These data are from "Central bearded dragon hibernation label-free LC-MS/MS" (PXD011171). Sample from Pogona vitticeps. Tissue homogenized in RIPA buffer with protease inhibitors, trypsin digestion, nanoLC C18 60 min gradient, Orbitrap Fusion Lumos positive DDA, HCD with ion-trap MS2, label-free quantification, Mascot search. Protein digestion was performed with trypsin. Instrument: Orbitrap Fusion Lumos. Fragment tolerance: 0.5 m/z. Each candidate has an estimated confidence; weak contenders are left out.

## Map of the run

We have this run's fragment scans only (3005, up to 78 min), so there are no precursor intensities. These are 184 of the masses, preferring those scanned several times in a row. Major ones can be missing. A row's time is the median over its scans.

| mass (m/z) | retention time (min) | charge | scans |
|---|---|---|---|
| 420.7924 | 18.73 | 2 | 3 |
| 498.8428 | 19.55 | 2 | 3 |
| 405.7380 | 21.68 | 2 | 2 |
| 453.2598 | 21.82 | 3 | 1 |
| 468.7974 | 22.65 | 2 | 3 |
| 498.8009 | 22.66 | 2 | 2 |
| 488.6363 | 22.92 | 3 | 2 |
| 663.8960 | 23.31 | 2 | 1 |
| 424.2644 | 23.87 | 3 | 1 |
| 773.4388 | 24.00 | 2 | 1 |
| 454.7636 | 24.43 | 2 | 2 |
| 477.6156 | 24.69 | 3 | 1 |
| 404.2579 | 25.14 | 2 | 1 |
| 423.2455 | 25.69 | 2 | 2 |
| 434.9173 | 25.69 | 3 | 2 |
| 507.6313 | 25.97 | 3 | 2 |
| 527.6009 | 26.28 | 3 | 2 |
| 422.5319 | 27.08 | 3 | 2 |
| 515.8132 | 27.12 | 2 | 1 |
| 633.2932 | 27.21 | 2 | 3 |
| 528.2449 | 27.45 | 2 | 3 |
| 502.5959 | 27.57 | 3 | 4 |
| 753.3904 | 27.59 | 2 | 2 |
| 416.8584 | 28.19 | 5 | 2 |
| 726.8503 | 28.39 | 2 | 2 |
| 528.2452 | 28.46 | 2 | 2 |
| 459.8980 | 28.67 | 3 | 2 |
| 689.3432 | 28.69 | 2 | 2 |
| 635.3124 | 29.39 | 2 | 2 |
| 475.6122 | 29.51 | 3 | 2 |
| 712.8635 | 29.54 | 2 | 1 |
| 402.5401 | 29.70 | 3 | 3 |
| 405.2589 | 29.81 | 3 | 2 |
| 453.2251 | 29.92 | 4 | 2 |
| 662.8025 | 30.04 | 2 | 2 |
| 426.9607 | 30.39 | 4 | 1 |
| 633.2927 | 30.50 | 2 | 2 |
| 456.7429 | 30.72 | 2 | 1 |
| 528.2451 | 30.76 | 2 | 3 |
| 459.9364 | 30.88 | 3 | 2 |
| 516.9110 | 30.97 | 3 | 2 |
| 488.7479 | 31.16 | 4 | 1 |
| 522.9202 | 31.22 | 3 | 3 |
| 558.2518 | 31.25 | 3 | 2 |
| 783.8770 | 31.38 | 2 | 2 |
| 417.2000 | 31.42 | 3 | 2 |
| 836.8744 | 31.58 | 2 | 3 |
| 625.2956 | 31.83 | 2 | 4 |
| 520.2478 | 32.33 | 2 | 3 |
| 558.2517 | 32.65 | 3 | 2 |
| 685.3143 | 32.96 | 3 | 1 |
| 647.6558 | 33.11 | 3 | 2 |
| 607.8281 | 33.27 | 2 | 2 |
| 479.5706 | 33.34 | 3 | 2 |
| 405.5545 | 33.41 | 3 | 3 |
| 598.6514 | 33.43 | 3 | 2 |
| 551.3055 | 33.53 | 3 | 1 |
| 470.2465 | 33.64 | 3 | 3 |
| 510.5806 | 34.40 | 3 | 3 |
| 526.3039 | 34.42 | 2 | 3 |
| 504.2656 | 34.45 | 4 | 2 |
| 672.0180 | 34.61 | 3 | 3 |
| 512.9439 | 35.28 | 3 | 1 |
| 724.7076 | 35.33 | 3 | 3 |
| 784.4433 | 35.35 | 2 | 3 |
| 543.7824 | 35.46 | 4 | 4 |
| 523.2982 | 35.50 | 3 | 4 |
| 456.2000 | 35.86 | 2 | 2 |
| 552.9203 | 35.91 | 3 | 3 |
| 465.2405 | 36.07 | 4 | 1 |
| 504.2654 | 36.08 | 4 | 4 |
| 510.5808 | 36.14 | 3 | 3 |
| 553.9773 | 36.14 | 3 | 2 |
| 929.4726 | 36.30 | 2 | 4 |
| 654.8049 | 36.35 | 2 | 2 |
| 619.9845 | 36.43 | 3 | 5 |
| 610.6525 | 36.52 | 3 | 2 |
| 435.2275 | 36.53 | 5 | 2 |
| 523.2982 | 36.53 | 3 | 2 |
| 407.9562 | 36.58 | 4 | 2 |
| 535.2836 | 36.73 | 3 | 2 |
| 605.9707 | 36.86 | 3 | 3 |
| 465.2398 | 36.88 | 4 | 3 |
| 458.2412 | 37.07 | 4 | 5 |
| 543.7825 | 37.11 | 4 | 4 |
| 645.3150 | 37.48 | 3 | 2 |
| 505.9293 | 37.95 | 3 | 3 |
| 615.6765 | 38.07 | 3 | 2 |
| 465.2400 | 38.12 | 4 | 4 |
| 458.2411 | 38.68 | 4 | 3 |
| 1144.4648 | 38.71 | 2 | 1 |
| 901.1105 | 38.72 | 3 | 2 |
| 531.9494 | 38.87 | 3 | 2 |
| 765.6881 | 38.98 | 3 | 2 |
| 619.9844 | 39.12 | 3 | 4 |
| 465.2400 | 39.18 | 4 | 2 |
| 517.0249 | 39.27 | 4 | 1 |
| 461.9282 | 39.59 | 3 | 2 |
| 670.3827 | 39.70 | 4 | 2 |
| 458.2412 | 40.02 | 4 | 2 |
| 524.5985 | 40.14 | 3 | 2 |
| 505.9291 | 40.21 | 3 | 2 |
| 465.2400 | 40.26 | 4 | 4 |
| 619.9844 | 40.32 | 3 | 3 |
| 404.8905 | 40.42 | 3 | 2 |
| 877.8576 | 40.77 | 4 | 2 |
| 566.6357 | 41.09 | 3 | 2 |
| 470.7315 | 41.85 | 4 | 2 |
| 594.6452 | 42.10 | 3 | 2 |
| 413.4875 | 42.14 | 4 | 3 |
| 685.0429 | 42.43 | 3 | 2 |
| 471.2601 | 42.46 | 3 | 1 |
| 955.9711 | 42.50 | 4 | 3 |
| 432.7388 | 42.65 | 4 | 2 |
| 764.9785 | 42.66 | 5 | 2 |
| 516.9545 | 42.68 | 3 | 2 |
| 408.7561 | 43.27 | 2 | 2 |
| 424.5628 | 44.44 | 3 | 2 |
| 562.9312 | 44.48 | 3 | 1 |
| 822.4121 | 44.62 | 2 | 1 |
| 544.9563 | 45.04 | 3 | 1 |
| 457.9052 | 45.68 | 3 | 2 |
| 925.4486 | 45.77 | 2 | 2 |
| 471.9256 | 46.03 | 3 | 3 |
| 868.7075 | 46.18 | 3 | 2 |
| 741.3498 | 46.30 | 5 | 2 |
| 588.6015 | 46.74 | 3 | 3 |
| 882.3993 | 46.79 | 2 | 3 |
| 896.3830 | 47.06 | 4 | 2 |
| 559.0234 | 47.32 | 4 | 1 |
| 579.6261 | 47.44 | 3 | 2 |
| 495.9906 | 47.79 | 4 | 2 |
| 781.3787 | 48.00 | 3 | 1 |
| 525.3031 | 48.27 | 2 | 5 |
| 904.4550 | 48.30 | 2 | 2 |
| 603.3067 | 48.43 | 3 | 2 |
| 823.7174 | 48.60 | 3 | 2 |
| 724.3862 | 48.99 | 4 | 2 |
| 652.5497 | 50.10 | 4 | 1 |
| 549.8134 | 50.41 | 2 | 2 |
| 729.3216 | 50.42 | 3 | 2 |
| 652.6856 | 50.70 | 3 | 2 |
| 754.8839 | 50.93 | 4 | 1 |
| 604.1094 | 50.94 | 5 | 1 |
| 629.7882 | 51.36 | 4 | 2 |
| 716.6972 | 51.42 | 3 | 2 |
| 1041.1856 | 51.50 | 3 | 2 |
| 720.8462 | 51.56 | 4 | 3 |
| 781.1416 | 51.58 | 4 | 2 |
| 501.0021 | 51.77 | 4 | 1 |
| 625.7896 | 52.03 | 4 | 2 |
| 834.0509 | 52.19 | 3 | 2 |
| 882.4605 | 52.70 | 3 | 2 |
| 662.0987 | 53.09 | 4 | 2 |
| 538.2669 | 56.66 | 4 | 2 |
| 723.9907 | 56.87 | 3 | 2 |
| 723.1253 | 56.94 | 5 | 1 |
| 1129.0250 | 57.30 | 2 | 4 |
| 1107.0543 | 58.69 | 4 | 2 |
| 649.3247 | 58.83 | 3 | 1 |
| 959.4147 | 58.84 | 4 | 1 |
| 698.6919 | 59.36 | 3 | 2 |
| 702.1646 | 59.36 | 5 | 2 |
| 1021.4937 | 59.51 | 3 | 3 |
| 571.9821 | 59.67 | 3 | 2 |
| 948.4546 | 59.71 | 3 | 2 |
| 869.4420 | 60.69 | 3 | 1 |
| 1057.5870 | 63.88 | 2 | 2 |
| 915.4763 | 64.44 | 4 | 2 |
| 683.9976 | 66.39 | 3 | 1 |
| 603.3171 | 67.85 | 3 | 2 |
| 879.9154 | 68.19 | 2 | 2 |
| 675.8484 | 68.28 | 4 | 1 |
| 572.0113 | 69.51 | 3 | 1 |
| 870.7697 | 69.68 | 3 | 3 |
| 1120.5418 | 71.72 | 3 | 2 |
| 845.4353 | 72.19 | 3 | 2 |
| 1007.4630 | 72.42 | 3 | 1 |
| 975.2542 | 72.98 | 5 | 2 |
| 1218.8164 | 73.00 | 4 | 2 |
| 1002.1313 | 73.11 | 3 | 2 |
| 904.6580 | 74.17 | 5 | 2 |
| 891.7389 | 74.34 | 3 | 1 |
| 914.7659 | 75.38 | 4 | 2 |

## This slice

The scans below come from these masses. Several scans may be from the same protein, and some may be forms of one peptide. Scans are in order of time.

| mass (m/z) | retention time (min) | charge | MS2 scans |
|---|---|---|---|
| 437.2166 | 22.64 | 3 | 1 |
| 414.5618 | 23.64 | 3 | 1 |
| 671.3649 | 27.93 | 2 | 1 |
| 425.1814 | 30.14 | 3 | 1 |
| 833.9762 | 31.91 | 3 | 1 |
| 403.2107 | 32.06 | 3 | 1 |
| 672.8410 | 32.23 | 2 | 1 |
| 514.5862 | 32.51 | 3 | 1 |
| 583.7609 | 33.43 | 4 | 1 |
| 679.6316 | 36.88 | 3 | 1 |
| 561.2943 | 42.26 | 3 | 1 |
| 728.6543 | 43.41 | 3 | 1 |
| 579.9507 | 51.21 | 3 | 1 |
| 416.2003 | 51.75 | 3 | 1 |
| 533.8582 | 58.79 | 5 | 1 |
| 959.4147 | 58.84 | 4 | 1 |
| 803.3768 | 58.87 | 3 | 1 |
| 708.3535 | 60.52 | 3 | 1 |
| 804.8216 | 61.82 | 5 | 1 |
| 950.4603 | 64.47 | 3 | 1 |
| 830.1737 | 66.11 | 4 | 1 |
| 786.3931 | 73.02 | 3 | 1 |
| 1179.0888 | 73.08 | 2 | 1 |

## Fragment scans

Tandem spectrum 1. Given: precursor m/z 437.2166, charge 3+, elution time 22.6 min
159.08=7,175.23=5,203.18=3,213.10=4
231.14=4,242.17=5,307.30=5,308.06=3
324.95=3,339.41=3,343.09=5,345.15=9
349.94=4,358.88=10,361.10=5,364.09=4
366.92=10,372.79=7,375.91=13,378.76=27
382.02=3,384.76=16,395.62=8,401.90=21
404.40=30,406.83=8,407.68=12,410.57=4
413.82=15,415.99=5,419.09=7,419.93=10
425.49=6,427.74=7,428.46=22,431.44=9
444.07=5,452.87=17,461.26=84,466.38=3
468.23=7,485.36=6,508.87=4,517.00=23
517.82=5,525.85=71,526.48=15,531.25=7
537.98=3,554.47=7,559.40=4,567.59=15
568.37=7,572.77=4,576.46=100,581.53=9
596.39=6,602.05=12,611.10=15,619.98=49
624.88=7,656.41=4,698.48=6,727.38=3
Assigned peaks: 175.23 -> y1 +R, 485.36 -> y4 +PRG, 375.91 -> y6^2 +HQ, 404.40 -> y7^2 +G, 461.26 -> y8^2 +N, 525.85 -> y9^2 +E, 576.46 -> y10^2 +T, 384.76 -> y10^3, 619.98 -> y11^2 +S, 159.08 -> b2 +AS, 517.00 -> y9-H2O^2, 452.87 -> b9-H2O^2 or y8-NH3^2, 431.44 -> parent-H2O^3
Proposed peptide: ASTENGHQPRGR [very strong]
From: Smoothelin-like protein 2 (SMTNL2, A0ABM5EMZ4)

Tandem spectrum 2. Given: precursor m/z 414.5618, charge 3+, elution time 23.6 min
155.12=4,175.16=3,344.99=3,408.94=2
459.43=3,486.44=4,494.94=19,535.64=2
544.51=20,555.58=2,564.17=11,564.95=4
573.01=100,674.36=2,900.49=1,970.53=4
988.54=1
Assigned peaks: 175.16 -> y1 +R, 674.36 -> y5, 459.43 -> y7^2 +SR, 988.54 -> y8 +A, 494.94 -> y8^2, 544.51 -> y9^2 +V, 573.01 -> y10^2 +G, 155.12 -> b2 +PG, 970.53 -> y8-H2O, 564.17 -> y10-H2O^2 or y10-NH3^2, 408.94 -> parent-H2O^3
Proposed peptide: PGVASRKNQER [very strong]
From: Aspartate--tRNA ligase, cytoplasmic (DARS1, A0A6J0SJV2)

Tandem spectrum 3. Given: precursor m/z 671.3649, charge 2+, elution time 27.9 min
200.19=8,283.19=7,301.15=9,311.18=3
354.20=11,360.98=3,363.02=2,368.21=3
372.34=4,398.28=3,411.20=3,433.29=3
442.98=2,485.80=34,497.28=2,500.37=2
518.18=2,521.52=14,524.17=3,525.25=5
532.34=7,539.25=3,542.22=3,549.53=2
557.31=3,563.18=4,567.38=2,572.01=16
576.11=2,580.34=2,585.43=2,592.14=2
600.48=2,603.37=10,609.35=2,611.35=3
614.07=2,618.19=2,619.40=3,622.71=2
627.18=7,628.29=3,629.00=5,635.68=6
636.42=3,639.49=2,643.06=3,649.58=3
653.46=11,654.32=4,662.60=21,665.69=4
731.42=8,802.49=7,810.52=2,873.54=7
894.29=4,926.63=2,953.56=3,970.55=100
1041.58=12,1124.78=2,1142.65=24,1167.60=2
Assigned peaks: 532.34 -> y6, 603.37 -> y7 +A, 731.42 -> y8 +K, 802.49 -> y9 +A, 873.54 -> y10 +A, 970.55 -> y11 +P, 485.80 -> y11^2, 1041.58 -> y12 +A, 521.52 -> y12^2, 1142.65 -> y13 +T, 572.01 -> y13^2, 200.19 -> b2 +AQ, 301.15 -> b3 +T, 372.34 -> b4 +A, 611.35 -> b7 +PAA, 810.52 -> b9 +KA, 1167.60 -> b14, 585.43 -> y7-H2O, 953.56 -> y11-NH3, 283.19 -> b3-H2O, 354.20 -> b4-H2O, 662.60 -> parent-H2O^2
Proposed peptide: AQTAPAAKAGAATGR [very strong]
From: ATP synthase subunit beta (ATP5F1B, A0A6J0SV67)

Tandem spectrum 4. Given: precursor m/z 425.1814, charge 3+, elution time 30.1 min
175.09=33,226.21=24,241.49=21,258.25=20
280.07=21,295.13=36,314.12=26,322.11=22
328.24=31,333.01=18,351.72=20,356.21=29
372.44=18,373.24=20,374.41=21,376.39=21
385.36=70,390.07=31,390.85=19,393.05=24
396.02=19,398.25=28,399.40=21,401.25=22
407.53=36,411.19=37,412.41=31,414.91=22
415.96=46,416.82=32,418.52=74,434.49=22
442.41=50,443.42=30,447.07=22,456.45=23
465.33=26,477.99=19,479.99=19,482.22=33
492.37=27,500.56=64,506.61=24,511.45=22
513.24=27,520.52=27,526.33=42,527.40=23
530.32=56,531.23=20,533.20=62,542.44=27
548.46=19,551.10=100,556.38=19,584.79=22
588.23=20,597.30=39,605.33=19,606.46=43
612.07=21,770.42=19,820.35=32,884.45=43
Assigned peaks: none
Proposed peptide: no confident match

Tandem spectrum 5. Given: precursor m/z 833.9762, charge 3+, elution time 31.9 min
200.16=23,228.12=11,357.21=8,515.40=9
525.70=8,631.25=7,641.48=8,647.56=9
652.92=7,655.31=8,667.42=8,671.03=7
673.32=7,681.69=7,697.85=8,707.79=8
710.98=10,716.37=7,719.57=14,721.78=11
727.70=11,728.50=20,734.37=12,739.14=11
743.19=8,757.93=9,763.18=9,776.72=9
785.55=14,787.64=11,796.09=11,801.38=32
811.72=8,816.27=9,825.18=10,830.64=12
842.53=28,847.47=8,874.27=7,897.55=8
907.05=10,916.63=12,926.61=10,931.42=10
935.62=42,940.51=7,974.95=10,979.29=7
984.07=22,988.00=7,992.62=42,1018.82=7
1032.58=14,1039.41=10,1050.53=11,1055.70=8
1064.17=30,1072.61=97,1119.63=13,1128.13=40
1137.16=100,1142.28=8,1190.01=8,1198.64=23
Assigned peaks: 734.37 -> y5, 1050.53 -> y8 +NSD, 727.70 -> y11^2 +C[+57.0215]ED, 785.55 -> y12^2 +D, 842.53 -> y13^2 +N, 907.05 -> y14^2 +E, 935.62 -> y15^2 +G, 992.62 -> y16^2 +N, 1072.61 -> y17^2 +C[+57.0215], 1137.16 -> y18^2 +E, 796.09 -> y19^3 +L, 228.12 -> b2 +NL, 357.21 -> b3 +E, 631.25 -> b5 +C[+57.0215]N, 931.42 -> b8 +GEN, 716.37 -> y5-H2O, 1128.13 -> y18-H2O^2, 200.16 -> a2
Proposed peptide: NLEC[+57.0215]NGENDC[+57.0215]EDNSDERNC[+57.0215]R [very strong]
From: Complement component C6 (C6, A0ABM5FU14)

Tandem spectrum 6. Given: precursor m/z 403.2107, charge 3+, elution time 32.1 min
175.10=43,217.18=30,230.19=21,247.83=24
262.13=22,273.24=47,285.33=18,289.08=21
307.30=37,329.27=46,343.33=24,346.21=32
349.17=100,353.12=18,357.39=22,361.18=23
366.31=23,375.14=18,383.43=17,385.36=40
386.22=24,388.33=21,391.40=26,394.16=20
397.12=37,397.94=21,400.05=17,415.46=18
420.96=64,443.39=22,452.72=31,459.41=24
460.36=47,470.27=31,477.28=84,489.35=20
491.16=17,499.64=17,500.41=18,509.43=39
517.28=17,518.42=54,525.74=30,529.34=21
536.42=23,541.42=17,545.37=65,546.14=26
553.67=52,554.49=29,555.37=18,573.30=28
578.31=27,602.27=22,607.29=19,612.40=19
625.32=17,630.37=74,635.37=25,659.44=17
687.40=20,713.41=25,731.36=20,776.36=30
Assigned peaks: 175.10 -> y1 +R, 262.13 -> y2 +S, 349.17 -> y3 +S, 477.28 -> y4 +Q, 578.31 -> y5 +T, 635.37 -> y6 +G, 518.42 -> y9^2 +RPF, 346.21 -> y9^3, 553.67 -> y10^2 +A, 329.27 -> b3 +TAR, 573.30 -> b5 +PF, 630.37 -> b6 +G, 731.36 -> b7 +T, 366.31 -> b7^2, 517.28 -> b10^2 +QSS, 713.41 -> b7-H2O, 357.39 -> b7-H2O^2
Proposed peptide: TARPFGTQSSR [very strong]
From: Synaptopodin (SYNPO, A0A6J0UP34)

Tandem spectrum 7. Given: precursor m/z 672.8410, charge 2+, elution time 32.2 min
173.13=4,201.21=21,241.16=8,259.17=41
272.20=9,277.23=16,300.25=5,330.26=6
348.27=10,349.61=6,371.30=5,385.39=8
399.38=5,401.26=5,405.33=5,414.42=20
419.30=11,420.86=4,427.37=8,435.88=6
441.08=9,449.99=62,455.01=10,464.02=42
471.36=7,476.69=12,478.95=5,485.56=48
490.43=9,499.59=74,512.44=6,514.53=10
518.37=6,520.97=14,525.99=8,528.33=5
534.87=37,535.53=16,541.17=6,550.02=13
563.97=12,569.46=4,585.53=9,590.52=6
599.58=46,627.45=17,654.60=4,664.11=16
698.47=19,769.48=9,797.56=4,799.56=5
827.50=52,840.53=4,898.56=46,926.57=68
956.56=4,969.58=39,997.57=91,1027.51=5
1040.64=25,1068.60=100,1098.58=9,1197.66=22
Assigned peaks: 277.23 -> y2 +EE, 348.27 -> y3 +A, 419.30 -> y4 +A, 518.37 -> y5 +V, 427.37 -> b4, 627.45 -> b6 +AE, 698.47 -> b7 +A, 827.50 -> b8 +E, 414.42 -> b8^2, 926.57 -> b9 +V, 464.02 -> b9^2, 997.57 -> b10 +A, 499.59 -> b10^2, 1068.60 -> b11 +A, 534.87 -> b11^2, 1197.66 -> b12 +E, 599.58 -> b12^2, 259.17 -> y2-H2O, 330.26 -> y3-H2O, 401.26 -> y4-H2O, 399.38 -> a4, 799.56 -> a8, 1040.64 -> a11, 664.11 -> parent-H2O^2
Proposed peptide: ARKAAEAEVAAEE [very strong]
From: NADH dehydrogenase [ubiquinone] 1 beta subcomplex subunit 10 (NDUFB10, A0ABM5F100)

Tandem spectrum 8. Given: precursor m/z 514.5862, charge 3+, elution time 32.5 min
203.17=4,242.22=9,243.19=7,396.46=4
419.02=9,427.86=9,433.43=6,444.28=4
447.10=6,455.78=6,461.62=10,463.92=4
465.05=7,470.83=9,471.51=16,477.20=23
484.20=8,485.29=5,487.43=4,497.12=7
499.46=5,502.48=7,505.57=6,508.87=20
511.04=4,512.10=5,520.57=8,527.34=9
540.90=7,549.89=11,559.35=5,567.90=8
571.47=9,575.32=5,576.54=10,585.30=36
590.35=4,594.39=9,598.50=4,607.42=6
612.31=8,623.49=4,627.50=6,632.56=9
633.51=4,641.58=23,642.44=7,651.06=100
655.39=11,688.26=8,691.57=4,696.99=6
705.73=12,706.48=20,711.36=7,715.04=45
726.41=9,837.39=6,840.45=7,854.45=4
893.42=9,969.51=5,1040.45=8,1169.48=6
Assigned peaks: 527.34 -> y4, 655.39 -> y5 +K, 726.41 -> y6 +A, 854.45 -> y7 +Q, 427.86 -> y7^2, 969.51 -> y8 +D, 549.89 -> y9^2 +E, 607.42 -> y10^2 +D, 651.06 -> y11^2 +S, 715.04 -> y12^2 +K, 477.20 -> y12^3, 242.22 -> b2 +LK, 688.26 -> b6, 641.58 -> b11^2, 632.56 -> b11-H2O^2, 705.73 -> b12^2 or y12-H2O^2
Proposed peptide: LKSDEDQAKHEEL [very strong]
From: peptidylprolyl isomerase (FKBP10, A0A6J0U2V7)

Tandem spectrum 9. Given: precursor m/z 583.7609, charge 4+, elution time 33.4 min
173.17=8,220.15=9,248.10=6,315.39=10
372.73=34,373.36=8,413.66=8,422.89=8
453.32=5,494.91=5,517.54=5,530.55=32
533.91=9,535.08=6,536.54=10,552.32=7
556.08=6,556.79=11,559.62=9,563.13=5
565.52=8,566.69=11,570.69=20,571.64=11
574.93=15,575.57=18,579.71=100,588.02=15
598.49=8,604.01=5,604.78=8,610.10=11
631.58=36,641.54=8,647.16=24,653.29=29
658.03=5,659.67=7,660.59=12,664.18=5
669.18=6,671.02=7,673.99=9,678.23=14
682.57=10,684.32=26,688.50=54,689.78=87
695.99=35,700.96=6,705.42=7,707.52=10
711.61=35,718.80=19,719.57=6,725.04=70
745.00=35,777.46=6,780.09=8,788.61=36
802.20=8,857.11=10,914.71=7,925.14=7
Assigned peaks: 173.17 -> y3^2 +IGR, 315.39 -> y5^2 +RK, 372.73 -> y6^2 +D, 494.91 -> y8^2 +ED, 530.55 -> y9^2 +A, 588.02 -> y10^2 +D, 631.58 -> y11^2 +S, 688.50 -> y12^2 +N, 745.00 -> y13^2 +L, 788.61 -> y14^2 +S, 857.11 -> y15^2 +H, 914.71 -> y16^2 +D, 610.10 -> y16^3, 653.29 -> y17^3 +E, 695.99 -> y18^3 +Q, 725.04 -> y19^3 +S, 248.10 -> b2 +C[+57.0215]S, 422.89 -> b7^2, 536.54 -> b9^2 +LN, 570.69 -> b10-H2O^2, 220.15 -> a2
Proposed peptide: C[+57.0215]SQEDHSLNSDAEDDRKIGR [very strong]
From: LIM and cysteine-rich domains protein 1 isoform X1 (LMCD1, A0A6J0TF00)

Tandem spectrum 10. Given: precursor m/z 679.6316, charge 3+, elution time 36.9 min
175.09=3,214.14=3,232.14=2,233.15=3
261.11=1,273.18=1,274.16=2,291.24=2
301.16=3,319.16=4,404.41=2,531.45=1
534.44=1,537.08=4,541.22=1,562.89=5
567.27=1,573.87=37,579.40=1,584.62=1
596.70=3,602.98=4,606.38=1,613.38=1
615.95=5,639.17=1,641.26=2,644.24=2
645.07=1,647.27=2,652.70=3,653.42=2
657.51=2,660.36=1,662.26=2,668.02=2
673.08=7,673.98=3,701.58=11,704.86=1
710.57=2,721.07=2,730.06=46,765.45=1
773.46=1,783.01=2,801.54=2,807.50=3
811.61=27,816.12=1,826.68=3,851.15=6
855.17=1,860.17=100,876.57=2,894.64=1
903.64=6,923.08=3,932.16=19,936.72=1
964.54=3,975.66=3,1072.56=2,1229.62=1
Assigned peaks: 562.89 -> y13^2, 644.24 -> y14^2 +Y, 673.08 -> y15^2 +G, 701.58 -> y16^2 +G, 730.06 -> y17^2 +G, 811.61 -> y18^2 +Y, 860.17 -> y19^2 +P, 573.87 -> y19^3, 903.64 -> y20^2 +S, 975.66 -> y22^2 +SG, 319.16 -> b4, 647.27 -> y6-H2O, 214.14 -> b3-H2O, 301.16 -> b4-H2O, 932.16 -> y21^2 or b22^2
Proposed peptide: SSGSPYGGGYGSGGGSGGYGGRR [very strong]
From: Heterogeneous nuclear ribonucleoprotein A3 isoform X1 (HNRNPA3, A0ABM5EU15)

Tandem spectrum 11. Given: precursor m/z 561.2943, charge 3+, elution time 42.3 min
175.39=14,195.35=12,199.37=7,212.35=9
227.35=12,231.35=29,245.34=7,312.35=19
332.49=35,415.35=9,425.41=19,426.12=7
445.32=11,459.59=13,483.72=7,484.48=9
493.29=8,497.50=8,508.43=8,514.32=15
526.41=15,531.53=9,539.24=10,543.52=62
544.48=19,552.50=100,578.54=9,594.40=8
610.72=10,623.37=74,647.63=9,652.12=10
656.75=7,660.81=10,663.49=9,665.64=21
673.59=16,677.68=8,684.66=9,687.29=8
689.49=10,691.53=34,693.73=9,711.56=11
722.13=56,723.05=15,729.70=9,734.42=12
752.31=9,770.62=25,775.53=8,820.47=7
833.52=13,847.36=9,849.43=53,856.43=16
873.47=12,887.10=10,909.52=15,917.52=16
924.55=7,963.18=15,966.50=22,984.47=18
Assigned peaks: 526.41 -> y4, 623.37 -> y5 +P, 312.35 -> y5^2, 752.31 -> y6 +E, 849.43 -> y7 +P, 425.41 -> y7^2, 673.59 -> y12^2, 722.13 -> y13^2 +P, 770.62 -> y14^2 +P, 514.32 -> y14^3, 833.52 -> b9, 734.42 -> b8 or y6-H2O
Proposed peptide: AAPPPKATVPEPGYMR [very strong]
From: Synaptopodin (SYNPO, A0A6J0UP34)

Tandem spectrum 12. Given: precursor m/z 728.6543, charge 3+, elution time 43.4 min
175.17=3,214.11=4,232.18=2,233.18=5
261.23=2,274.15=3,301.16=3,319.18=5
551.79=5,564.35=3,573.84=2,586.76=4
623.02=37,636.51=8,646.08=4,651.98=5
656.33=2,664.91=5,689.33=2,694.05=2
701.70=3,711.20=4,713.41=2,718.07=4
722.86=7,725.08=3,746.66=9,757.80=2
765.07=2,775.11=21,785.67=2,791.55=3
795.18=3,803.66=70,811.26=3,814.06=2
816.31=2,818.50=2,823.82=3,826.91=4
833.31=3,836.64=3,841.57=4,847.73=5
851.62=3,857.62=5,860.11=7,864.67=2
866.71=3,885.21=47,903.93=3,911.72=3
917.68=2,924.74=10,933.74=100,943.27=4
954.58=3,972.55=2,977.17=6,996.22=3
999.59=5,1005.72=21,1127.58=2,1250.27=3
Against scan 10, the neutral mass is about 147.07 Da heavier. Shared peaks include that scan's b4. Moved by the same mass, divided by the ion's charge: scan 10's y14^2 to 718.07 (y15^2 here), y15^2 to 746.66 (y16^2 here), y16^2 to 775.11 (y17^2 here), y17^2 to 803.66 (y18^2 here), y18^2 to 885.21 (y19^2 here).
Assigned peaks: 1127.58 -> y12, 564.35 -> y12^2, 718.07 -> y15^2 +YGS, 746.66 -> y16^2 +G, 775.11 -> y17^2 +G, 803.66 -> y18^2 +G, 885.21 -> y19^2 +Y, 933.74 -> y20^2 +P, 623.02 -> y20^3, 977.17 -> y21^2 +S, 1005.72 -> y22^2 +G, 175.17 -> b2 +SS, 232.18 -> b3 +G, 319.18 -> b4 +S, 924.74 -> y20-H2O^2, 214.11 -> b3-H2O, 301.16 -> b4-H2O
Proposed peptide: SSGSPYGGGYGSGGGSGGYGGRRF [strong]
From: Heterogeneous nuclear ribonucleoprotein A3 isoform X1 (HNRNPA3, A0ABM5EU15)

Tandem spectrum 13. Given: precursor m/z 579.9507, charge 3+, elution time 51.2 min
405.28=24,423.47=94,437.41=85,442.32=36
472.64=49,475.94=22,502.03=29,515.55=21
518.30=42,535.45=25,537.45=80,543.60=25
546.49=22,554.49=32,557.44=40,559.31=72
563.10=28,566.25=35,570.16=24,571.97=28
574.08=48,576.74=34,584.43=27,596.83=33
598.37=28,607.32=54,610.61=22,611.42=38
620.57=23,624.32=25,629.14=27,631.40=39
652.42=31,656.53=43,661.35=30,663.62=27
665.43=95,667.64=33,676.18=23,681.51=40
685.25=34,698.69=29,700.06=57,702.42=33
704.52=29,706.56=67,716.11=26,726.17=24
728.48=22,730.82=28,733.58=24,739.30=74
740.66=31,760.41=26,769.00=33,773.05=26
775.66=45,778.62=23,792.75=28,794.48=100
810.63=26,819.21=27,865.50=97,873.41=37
Assigned peaks: 405.28 -> y3 +VMR, 518.30 -> y4 +L, 665.43 -> y5 +F, 794.48 -> y6 +E, 865.50 -> y7 +A, 502.03 -> y8^2 +H, 566.25 -> y9^2 +E, 775.66 -> y12^2 +FRD, 819.21 -> y13^2 +S, 607.32 -> b5, 873.41 -> b7 +EH, 437.41 -> b7^2, 537.45 -> b9^2 +AE, 667.64 -> b11^2 +FL, 574.08 -> parent-H2O^3
Proposed peptide: TSFRDEHAEFLVMR [very strong]
From: exo-alpha-sialidase (LOC110078166, A0ABM5FVW9)

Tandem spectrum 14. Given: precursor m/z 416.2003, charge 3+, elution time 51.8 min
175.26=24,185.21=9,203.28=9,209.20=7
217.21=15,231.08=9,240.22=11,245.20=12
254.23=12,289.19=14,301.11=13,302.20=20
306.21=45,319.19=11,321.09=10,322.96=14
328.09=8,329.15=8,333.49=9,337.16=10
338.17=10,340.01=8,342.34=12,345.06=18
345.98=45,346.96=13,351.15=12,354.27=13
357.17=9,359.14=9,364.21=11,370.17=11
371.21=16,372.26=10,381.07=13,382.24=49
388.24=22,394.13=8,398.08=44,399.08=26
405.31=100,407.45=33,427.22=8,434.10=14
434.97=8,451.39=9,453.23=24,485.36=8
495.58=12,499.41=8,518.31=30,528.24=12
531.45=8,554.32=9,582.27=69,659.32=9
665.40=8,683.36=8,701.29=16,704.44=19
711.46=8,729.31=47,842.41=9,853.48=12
Relative to scan 13, the neutral mass is about 491.25 Da lighter. Recurring here: scan 13's y3, y4 and y5. Moved by the same mass: that scan's b7 to 382.24 (b3 here).
Assigned peaks: 175.26 -> y1 +R, 306.21 -> y2 +M, 405.31 -> y3 +V, 203.28 -> y3^2, 518.31 -> y4 +L, 665.40 -> y5 +F, 333.49 -> y5^2, 398.08 -> y6^2 +E, 245.20 -> b2 +DE, 382.24 -> b3 +H, 453.23 -> b4 +A, 582.27 -> b5 +E, 729.31 -> b6 +F, 842.41 -> b7 +L, 289.19 -> y2-NH3, 388.24 -> y3-NH3, 364.21 -> b3-H2O, 711.46 -> b6-H2O
Proposed peptide: DEHAEFLVMR [very strong]
From: exo-alpha-sialidase (LOC110078166, A0ABM5FVW9)

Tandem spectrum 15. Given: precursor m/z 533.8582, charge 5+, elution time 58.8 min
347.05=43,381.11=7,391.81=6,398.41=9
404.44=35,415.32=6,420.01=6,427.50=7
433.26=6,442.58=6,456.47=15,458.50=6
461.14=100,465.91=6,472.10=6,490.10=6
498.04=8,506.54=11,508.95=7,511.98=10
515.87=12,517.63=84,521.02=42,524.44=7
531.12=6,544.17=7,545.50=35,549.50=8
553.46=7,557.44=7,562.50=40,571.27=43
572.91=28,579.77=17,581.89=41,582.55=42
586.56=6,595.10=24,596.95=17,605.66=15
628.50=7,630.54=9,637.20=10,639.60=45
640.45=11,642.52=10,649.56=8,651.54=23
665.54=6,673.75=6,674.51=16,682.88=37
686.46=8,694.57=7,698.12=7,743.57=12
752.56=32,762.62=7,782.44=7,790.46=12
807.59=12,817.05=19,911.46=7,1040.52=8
Assigned peaks: 545.50 -> y4, 347.05 -> y5^2 +F, 807.59 -> y6 +D, 404.44 -> y6^2, 517.63 -> y8^2 +LI, 581.89 -> y9^2 +E, 639.60 -> y10^2 +D, 682.88 -> y11^2 +S, 544.17 -> b5, 782.44 -> b7 +HT, 391.81 -> b7^2, 911.46 -> b8 +E, 456.47 -> b8^2, 1040.52 -> b9 +E, 521.02 -> b9^2, 571.27 -> b10^2 +T, 651.54 -> b11^2 +C[+57.0215], 752.56 -> b13^2 +SD, 817.05 -> b14^2 +E, 415.32 -> y3-NH3, 790.46 -> y6-NH3, 642.52 -> b11-H2O^2, 743.57 -> b13-H2O^2
Proposed peptide: VNSRSHTEETC[+57.0215]SDELIDFLRTR [very strong]
From: Cytochrome b-c1 complex subunit 6 (UQCRH, A0ABM5G7Q4)

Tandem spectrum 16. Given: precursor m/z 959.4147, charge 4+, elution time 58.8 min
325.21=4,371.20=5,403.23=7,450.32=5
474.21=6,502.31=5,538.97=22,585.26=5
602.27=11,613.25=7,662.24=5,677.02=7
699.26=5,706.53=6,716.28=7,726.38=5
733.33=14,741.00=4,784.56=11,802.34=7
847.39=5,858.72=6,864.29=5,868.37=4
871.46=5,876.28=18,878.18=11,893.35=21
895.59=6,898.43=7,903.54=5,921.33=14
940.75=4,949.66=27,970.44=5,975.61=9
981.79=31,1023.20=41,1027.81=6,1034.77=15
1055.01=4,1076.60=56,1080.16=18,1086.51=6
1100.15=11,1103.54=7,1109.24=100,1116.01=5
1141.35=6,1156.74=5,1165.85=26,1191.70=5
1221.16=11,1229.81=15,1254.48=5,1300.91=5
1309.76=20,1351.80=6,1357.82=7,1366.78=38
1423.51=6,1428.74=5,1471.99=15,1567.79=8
Assigned peaks: 450.32 -> y3 +QFR, 706.53 -> y5 +KK, 1076.60 -> y8 +PC[+57.0215]I, 538.97 -> y8^2, 1191.70 -> y9 +D, 1351.80 -> y10 +C[+57.0215], 741.00 -> y11^2 +E, 1567.79 -> y12 +S, 784.56 -> y12^2, 921.33 -> y14^2 +SW, 949.66 -> y15^2 +G, 1023.20 -> y16^2 +F, 1109.24 -> y18^2 +GD, 1165.85 -> y19^2 +L, 1229.81 -> y20^2 +Q, 1309.76 -> y21^2 +C[+57.0215], 1366.78 -> y22^2 +N, 1471.99 -> y24^2 +PI, 981.79 -> y24^3, 474.21 -> b4, 602.27 -> b5 +Q, 733.33 -> b6 +M, 893.35 -> b7 +C[+57.0215], 1103.54 -> b9 +PI, 1428.74 -> b24^2, 1100.15 -> y18-H2O^2, 975.61 -> y24-H2O^3, 585.26 -> b5-NH3, 716.28 -> b6-NH3, 876.28 -> b7-NH3, 1086.51 -> b9-NH3
Proposed peptide: AC[+57.0215]NQQMC[+57.0215]PINC[+57.0215]QLGDFGSWSEC[+57.0215]DPC[+57.0215]IKKQFR [very strong]
From: Complement component C6 (C6, A0ABM5FU14)

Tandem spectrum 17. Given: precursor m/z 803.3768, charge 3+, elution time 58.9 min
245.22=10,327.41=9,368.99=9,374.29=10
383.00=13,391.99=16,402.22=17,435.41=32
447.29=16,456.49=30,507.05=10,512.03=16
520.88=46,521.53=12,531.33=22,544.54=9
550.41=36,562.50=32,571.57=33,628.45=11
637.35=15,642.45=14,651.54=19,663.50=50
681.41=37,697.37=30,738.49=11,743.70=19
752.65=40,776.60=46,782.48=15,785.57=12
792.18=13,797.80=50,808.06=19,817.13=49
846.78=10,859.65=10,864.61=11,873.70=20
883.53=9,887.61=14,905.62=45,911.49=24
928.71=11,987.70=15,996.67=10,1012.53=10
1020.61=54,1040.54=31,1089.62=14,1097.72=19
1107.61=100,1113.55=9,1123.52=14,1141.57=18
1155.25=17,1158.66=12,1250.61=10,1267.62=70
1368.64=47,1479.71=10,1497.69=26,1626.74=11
Compared with scan 15, the neutral mass is about 257.15 Da lighter. Shared peaks include that scan's b7^2, b8, b8^2, b9, b9^2, b10^2, b13^2 and b14^2. Shifted by that mass: scan 15's y6 to 550.41 (y4 here).
Assigned peaks: 435.41 -> y3 +FLR, 550.41 -> y4 +D, 663.50 -> y5 +I, 776.60 -> y6 +L, 905.62 -> y7 +E, 1020.61 -> y8 +D, 1107.61 -> y9 +S, 1267.62 -> y10 +C[+57.0215], 1368.64 -> y11 +T, 1497.69 -> y12 +E, 1626.74 -> y13 +E, 1155.25 -> y19^2, 681.41 -> b6, 782.48 -> b7 +T, 391.99 -> b7^2, 911.49 -> b8 +E, 456.49 -> b8^2, 1040.54 -> b9 +E, 520.88 -> b9^2, 1141.57 -> b10 +T, 571.57 -> b10^2, 752.65 -> b13^2 +C[+57.0215]SD, 817.13 -> b14^2 +E, 873.70 -> b15^2 +L, 987.70 -> b17^2 +ID, 887.61 -> y7-H2O, 1250.61 -> y10-NH3, 1479.71 -> y12-H2O, 562.50 -> b10-H2O^2, 642.45 -> b11-H2O^2, 808.06 -> b14-H2O^2, 883.53 -> a8, 1012.53 -> a9, 651.54 -> b11^2 or y16^3, 864.61 -> y14^2 or b15-H2O^2, 797.80 -> parent-H2O^3
Proposed peptide: VNSRSHTEETC[+57.0215]SDELIDFLR [very strong]
From: Cytochrome b-c1 complex subunit 6 (UQCRH, A0ABM5G7Q4)

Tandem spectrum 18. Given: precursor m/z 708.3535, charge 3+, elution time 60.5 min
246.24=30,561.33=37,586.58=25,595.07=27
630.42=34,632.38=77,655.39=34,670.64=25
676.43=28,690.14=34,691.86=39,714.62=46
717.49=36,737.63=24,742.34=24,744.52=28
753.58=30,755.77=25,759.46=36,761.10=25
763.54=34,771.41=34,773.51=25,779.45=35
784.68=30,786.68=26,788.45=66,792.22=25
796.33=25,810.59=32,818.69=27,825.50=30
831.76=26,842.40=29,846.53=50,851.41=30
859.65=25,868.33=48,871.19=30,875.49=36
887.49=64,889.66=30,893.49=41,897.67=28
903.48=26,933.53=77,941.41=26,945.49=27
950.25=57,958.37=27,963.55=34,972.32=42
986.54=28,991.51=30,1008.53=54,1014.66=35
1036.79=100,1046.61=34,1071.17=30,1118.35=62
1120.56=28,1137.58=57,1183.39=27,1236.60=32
Assigned peaks: 246.24 -> y2 +AR, 561.33 -> y5 +SID, 632.38 -> y6 +A, 779.45 -> y7 +F, 893.49 -> y8 +N, 1008.53 -> y9 +D, 1137.58 -> y10 +E, 1236.60 -> y11 +V, 717.49 -> b6, 788.45 -> b7 +A, 887.49 -> b8 +V, 986.54 -> b9 +V, 825.50 -> b15^2, 1120.56 -> y10-NH3, 737.63 -> b13-H2O^2
Proposed peptide: TMKENLAVVEDNFASIDAR [very strong]
From: Dynactin subunit 2 (DCTN2, A0A6J0SCQ9)

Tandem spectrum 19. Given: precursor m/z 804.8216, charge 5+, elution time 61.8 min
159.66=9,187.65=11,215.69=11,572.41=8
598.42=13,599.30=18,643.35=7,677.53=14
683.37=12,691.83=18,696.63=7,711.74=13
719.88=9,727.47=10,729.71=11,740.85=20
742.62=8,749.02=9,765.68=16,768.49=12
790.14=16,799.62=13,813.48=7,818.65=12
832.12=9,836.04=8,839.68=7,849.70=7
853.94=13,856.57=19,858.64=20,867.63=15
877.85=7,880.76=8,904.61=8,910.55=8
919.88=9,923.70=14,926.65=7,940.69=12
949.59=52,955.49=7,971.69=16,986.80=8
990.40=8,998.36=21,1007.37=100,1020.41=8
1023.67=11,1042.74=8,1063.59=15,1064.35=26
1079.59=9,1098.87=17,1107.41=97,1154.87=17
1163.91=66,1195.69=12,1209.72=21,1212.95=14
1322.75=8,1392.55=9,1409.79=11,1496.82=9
Assigned peaks: 729.71 -> y6, 858.64 -> y7 +E, 971.69 -> y8 +I, 1209.72 -> y10 +TH, 1322.75 -> y11 +L, 1496.82 -> y13 +SS, 749.02 -> y13^2, 799.62 -> y14^2 +T, 856.57 -> y15^2 +N, 949.59 -> y17^2 +GE, 1007.37 -> y18^2 +D, 1107.41 -> y20^2 +SI, 1163.91 -> y21^2 +L, 1392.55 -> y25^2, 904.61 -> b19^2, 1063.59 -> y19^2 or b12-H2O, 1409.79 -> y12 or b16
Proposed peptide: LTPGGKATQAGVGVGDWVLSIDGENTSSLTHIEAQNKIR [strong]
From: PDZ and LIM domain protein 7 (PDLIM7, A0ABM5FKV2)

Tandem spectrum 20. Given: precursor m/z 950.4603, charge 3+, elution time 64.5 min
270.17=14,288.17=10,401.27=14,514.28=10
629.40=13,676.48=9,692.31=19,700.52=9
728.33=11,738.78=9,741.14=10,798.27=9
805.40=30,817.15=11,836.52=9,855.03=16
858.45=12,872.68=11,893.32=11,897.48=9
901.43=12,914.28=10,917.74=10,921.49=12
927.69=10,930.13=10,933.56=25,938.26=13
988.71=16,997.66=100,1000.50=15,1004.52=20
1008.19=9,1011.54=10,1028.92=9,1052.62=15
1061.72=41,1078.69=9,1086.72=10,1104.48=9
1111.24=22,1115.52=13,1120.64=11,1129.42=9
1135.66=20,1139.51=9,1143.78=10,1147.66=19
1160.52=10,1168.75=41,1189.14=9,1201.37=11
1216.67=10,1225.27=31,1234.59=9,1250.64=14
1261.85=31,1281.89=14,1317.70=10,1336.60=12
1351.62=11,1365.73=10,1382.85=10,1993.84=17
Assigned peaks: 692.31 -> y5, 805.40 -> y6 +L, 933.56 -> y7 +K, 1004.52 -> y8 +A, 1135.66 -> y9 +M, 1250.64 -> y10 +D, 1351.62 -> y11 +T, 798.27 -> y13^2 +DE, 1993.84 -> y16 +PWD, 997.66 -> y16^2, 1061.72 -> y17^2 +K, 1111.24 -> y18^2 +V, 1168.75 -> y19^2 +D, 1225.27 -> y20^2 +L, 817.15 -> y20^3, 1281.89 -> y21^2 +L, 855.03 -> y21^3, 921.49 -> y23^3 +SL, 288.17 -> b3 +SSL, 401.27 -> b4 +L, 514.28 -> b5 +L, 629.40 -> b6 +D, 728.33 -> b7 +V, 1052.62 -> y17-H2O^2, 270.17 -> b3-H2O, 676.48 -> y11^2 or b12-H2O^2
Proposed peptide: SSLLLDVKPWDDETDMAKLEEC[+57.0215]VR [very strong]
From: Elongation factor 1-beta (EEF1B2, A0A6J0SJ64)

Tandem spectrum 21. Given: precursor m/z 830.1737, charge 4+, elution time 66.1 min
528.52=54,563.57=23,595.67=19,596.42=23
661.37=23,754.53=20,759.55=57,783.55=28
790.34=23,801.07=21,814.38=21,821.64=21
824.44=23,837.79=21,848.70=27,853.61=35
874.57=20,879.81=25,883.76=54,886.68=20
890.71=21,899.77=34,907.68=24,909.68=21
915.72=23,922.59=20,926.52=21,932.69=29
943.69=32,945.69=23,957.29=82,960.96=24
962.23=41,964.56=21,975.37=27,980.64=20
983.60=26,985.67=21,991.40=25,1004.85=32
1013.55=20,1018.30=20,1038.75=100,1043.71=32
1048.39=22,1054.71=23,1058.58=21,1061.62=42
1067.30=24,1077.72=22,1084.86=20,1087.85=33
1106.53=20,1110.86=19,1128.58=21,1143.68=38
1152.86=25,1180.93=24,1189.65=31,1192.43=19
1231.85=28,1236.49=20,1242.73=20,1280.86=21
Assigned peaks: 661.37 -> y6, 790.34 -> y7 +E, 1004.85 -> y9 +TL, 1061.62 -> y10 +G, 1189.65 -> y11 +K, 883.76 -> y16^2, 957.29 -> y17^2 +F, 1038.75 -> y18^2 +Y, 1087.85 -> y19^2 +V, 1152.86 -> y20^2 +E, 1231.85 -> y22^2 +TG, 759.55 -> b7, 1143.68 -> b11, 1242.73 -> b12 +V, 563.57 -> b5 or b11-H2O^2
Proposed peptide: VTYKAPVPTGEVYFAENFDKGTLEGWALSK [very strong]
From: Calnexin (CANX, A0A6J0SU44)

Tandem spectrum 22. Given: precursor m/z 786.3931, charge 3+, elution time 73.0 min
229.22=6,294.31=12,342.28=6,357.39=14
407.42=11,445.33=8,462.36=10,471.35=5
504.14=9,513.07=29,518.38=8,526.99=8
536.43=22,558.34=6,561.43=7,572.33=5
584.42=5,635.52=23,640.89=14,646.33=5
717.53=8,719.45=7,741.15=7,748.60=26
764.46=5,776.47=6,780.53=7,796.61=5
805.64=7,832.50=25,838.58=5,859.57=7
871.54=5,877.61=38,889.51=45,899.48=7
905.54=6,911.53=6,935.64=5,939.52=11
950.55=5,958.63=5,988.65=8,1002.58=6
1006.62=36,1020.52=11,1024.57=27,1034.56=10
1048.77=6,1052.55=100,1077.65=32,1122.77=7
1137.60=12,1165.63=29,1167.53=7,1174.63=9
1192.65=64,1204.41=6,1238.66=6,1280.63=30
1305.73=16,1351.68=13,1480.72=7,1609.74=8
Assigned peaks: 294.31 -> y2 +FK, 407.42 -> y3 +I, 536.43 -> y4 +E, 635.52 -> y5 +V, 748.60 -> y6 +L, 877.61 -> y7 +E, 1006.62 -> y8 +E, 504.14 -> y8^2, 1077.65 -> y9 +A, 1192.65 -> y10 +D, 1305.73 -> y11 +L, 1122.77 -> y19^2, 646.33 -> b5, 717.53 -> b6 +A, 832.50 -> b7 +D, 889.51 -> b8 +G, 445.33 -> b8^2, 1052.55 -> b9 +Y, 526.99 -> b9^2, 1165.63 -> b10 +L, 1280.63 -> b11 +D, 640.89 -> b11^2, 1351.68 -> b12 +A, 1480.72 -> b13 +E, 741.15 -> b13^2, 1609.74 -> b14 +E, 805.64 -> b14^2, 911.53 -> b16^2 +LV, 518.38 -> y4-H2O, 859.57 -> y7-H2O, 988.65 -> y8-H2O, 1174.63 -> y10-H2O, 871.54 -> b8-H2O, 1034.56 -> b9-H2O, 796.61 -> b14-H2O^2, 1024.57 -> a9, 1137.60 -> a10, 780.53 -> parent-H2O^3
Proposed peptide: IFDRNADGYLDAEELVEIFK [very strong]
From: Calglandulin (TNNC2, A0A6J0URS6)

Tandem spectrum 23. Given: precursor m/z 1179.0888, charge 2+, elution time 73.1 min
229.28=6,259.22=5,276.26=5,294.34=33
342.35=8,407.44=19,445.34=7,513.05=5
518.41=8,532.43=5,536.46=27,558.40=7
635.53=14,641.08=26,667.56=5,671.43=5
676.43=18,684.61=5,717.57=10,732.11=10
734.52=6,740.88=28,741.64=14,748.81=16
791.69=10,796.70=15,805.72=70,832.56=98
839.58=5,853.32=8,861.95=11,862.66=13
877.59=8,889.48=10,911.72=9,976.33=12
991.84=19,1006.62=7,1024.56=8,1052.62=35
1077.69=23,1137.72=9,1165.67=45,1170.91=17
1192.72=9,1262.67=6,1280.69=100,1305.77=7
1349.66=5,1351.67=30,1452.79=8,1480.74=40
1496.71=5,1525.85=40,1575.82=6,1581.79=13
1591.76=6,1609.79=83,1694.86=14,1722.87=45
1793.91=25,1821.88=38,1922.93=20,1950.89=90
The same neutral mass as scan 22, at another charge and at about the same time. Shared peaks include that scan's y3, y4, y5, y7, y8, y9, y10 and y11.
Assigned peaks: 294.34 -> y2 +FK, 407.44 -> y3 +I, 536.46 -> y4 +E, 635.53 -> y5 +V, 877.59 -> y7 +EL, 1006.62 -> y8 +E, 1077.69 -> y9 +A, 1192.72 -> y10 +D, 1305.77 -> y11 +L, 1525.85 -> y13 +GY, 991.84 -> y17^2, 532.43 -> b4, 717.57 -> b6 +NA, 832.56 -> b7 +D, 889.48 -> b8 +G, 1052.62 -> b9 +Y, 1165.67 -> b10 +L, 1280.69 -> b11 +D, 641.08 -> b11^2, 1351.67 -> b12 +A, 676.43 -> b12^2, 1480.74 -> b13 +E, 740.88 -> b13^2, 1609.79 -> b14 +E, 805.72 -> b14^2, 1722.87 -> b15 +L, 861.95 -> b15^2, 1821.88 -> b16 +V, 911.72 -> b16^2, 1950.89 -> b17 +E, 976.33 -> b17^2, 276.26 -> y2-H2O, 518.41 -> y4-H2O, 1262.67 -> b11-H2O, 732.11 -> b13-H2O^2, 1591.76 -> b14-H2O, 1024.56 -> a9, 1137.72 -> a10, 1452.79 -> a13, 1581.79 -> a14, 1793.91 -> a16, 1922.93 -> a17, 1694.86 -> a15 or y15-NH3
Proposed peptide: IFDRNADGYLDAEELVEIFK [very strong]
From: Calglandulin (TNNC2, A0A6J0URS6)

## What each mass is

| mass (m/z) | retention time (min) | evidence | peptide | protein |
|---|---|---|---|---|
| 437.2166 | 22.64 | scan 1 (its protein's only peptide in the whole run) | ASTENGHQPRGR | SMTNL2 (rests on one peptide) |
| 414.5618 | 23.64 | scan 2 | PGVASRKNQER | DARS1 |
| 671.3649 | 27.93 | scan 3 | AQTAPAAKAGAATGR | ATP5F1B |
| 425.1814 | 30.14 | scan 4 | unknown | - |
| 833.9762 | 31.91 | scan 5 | NLEC[+57.0215]NGENDC[+57.0215]EDNSDERNC[+57.0215]R | Complement component C6 (A0ABM5FU14) |
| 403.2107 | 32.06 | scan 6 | TARPFGTQSSR | SYNPO |
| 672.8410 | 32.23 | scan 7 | ARKAAEAEVAAEE | NDUFB10 |
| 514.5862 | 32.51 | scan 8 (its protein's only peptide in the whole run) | LKSDEDQAKHEEL | FKBP10 (rests on one peptide) |
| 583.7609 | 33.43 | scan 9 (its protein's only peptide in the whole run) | C[+57.0215]SQEDHSLNSDAEDDRKIGR | LMCD1 (rests on one peptide) |
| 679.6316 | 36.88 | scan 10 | SSGSPYGGGYGSGGGSGGYGGRR | HNRNPA3 |
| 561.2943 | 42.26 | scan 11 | AAPPPKATVPEPGYMR | SYNPO |
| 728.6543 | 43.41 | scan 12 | SSGSPYGGGYGSGGGSGGYGGRRF | HNRNPA3 |
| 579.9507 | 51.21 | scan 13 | TSFRDEHAEFLVMR | exo-alpha-sialidase (A0ABM5FVW9) |
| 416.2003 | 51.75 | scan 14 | DEHAEFLVMR | exo-alpha-sialidase (A0ABM5FVW9) |
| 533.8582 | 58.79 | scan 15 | VNSRSHTEETC[+57.0215]SDELIDFLRTR | UQCRH |
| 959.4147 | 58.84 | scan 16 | AC[+57.0215]NQQMC[+57.0215]PINC[+57.0215]QLGDFGSWSEC[+57.0215]DPC[+57.0215]IKKQFR | Complement component C6 (A0ABM5FU14) |
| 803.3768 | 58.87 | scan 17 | VNSRSHTEETC[+57.0215]SDELIDFLR | UQCRH |
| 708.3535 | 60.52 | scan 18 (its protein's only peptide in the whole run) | TMKENLAVVEDNFASIDAR | DCTN2 (rests on one peptide) |
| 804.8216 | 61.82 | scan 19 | LTPGGKATQAGVGVGDWVLSIDGENTSSLTHIEAQNKIR | PDLIM7 |
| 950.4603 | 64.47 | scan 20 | SSLLLDVKPWDDETDMAKLEEC[+57.0215]VR | EEF1B2 |
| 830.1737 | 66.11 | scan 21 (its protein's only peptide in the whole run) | VTYKAPVPTGEVYFAENFDKGTLEGWALSK | CANX (rests on one peptide) |
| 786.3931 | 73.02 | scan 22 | IFDRNADGYLDAEELVEIFK | TNNC2 |
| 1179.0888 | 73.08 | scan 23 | IFDRNADGYLDAEELVEIFK | TNNC2 |

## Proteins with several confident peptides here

- Scans 5 and 16: 2 peptides of Complement component C6 (C6, A0ABM5FU14). These scans cover residues 73-103 and 156-175 of its 934 residues.
- Scans 6 and 11: 2 peptides of Synaptopodin (SYNPO, A0A6J0UP34). These scans cover residues 496-506 and 849-864 of its 1297 residues.
- Scans 10 and 12: 2 peptides of Heterogeneous nuclear ribonucleoprotein A3 isoform X1 (HNRNPA3, A0ABM5EU15). These scans cover residues 353-376 of its 376 residues.
- Scans 13 and 14: 2 peptides of exo-alpha-sialidase (LOC110078166, A0ABM5FVW9). These scans cover residues 64-77 of its 427 residues.
- Scans 15 and 17: 2 peptides of Cytochrome b-c1 complex subunit 6 (UQCRH, A0ABM5G7Q4). These scans cover residues 54-75 of its 88 residues.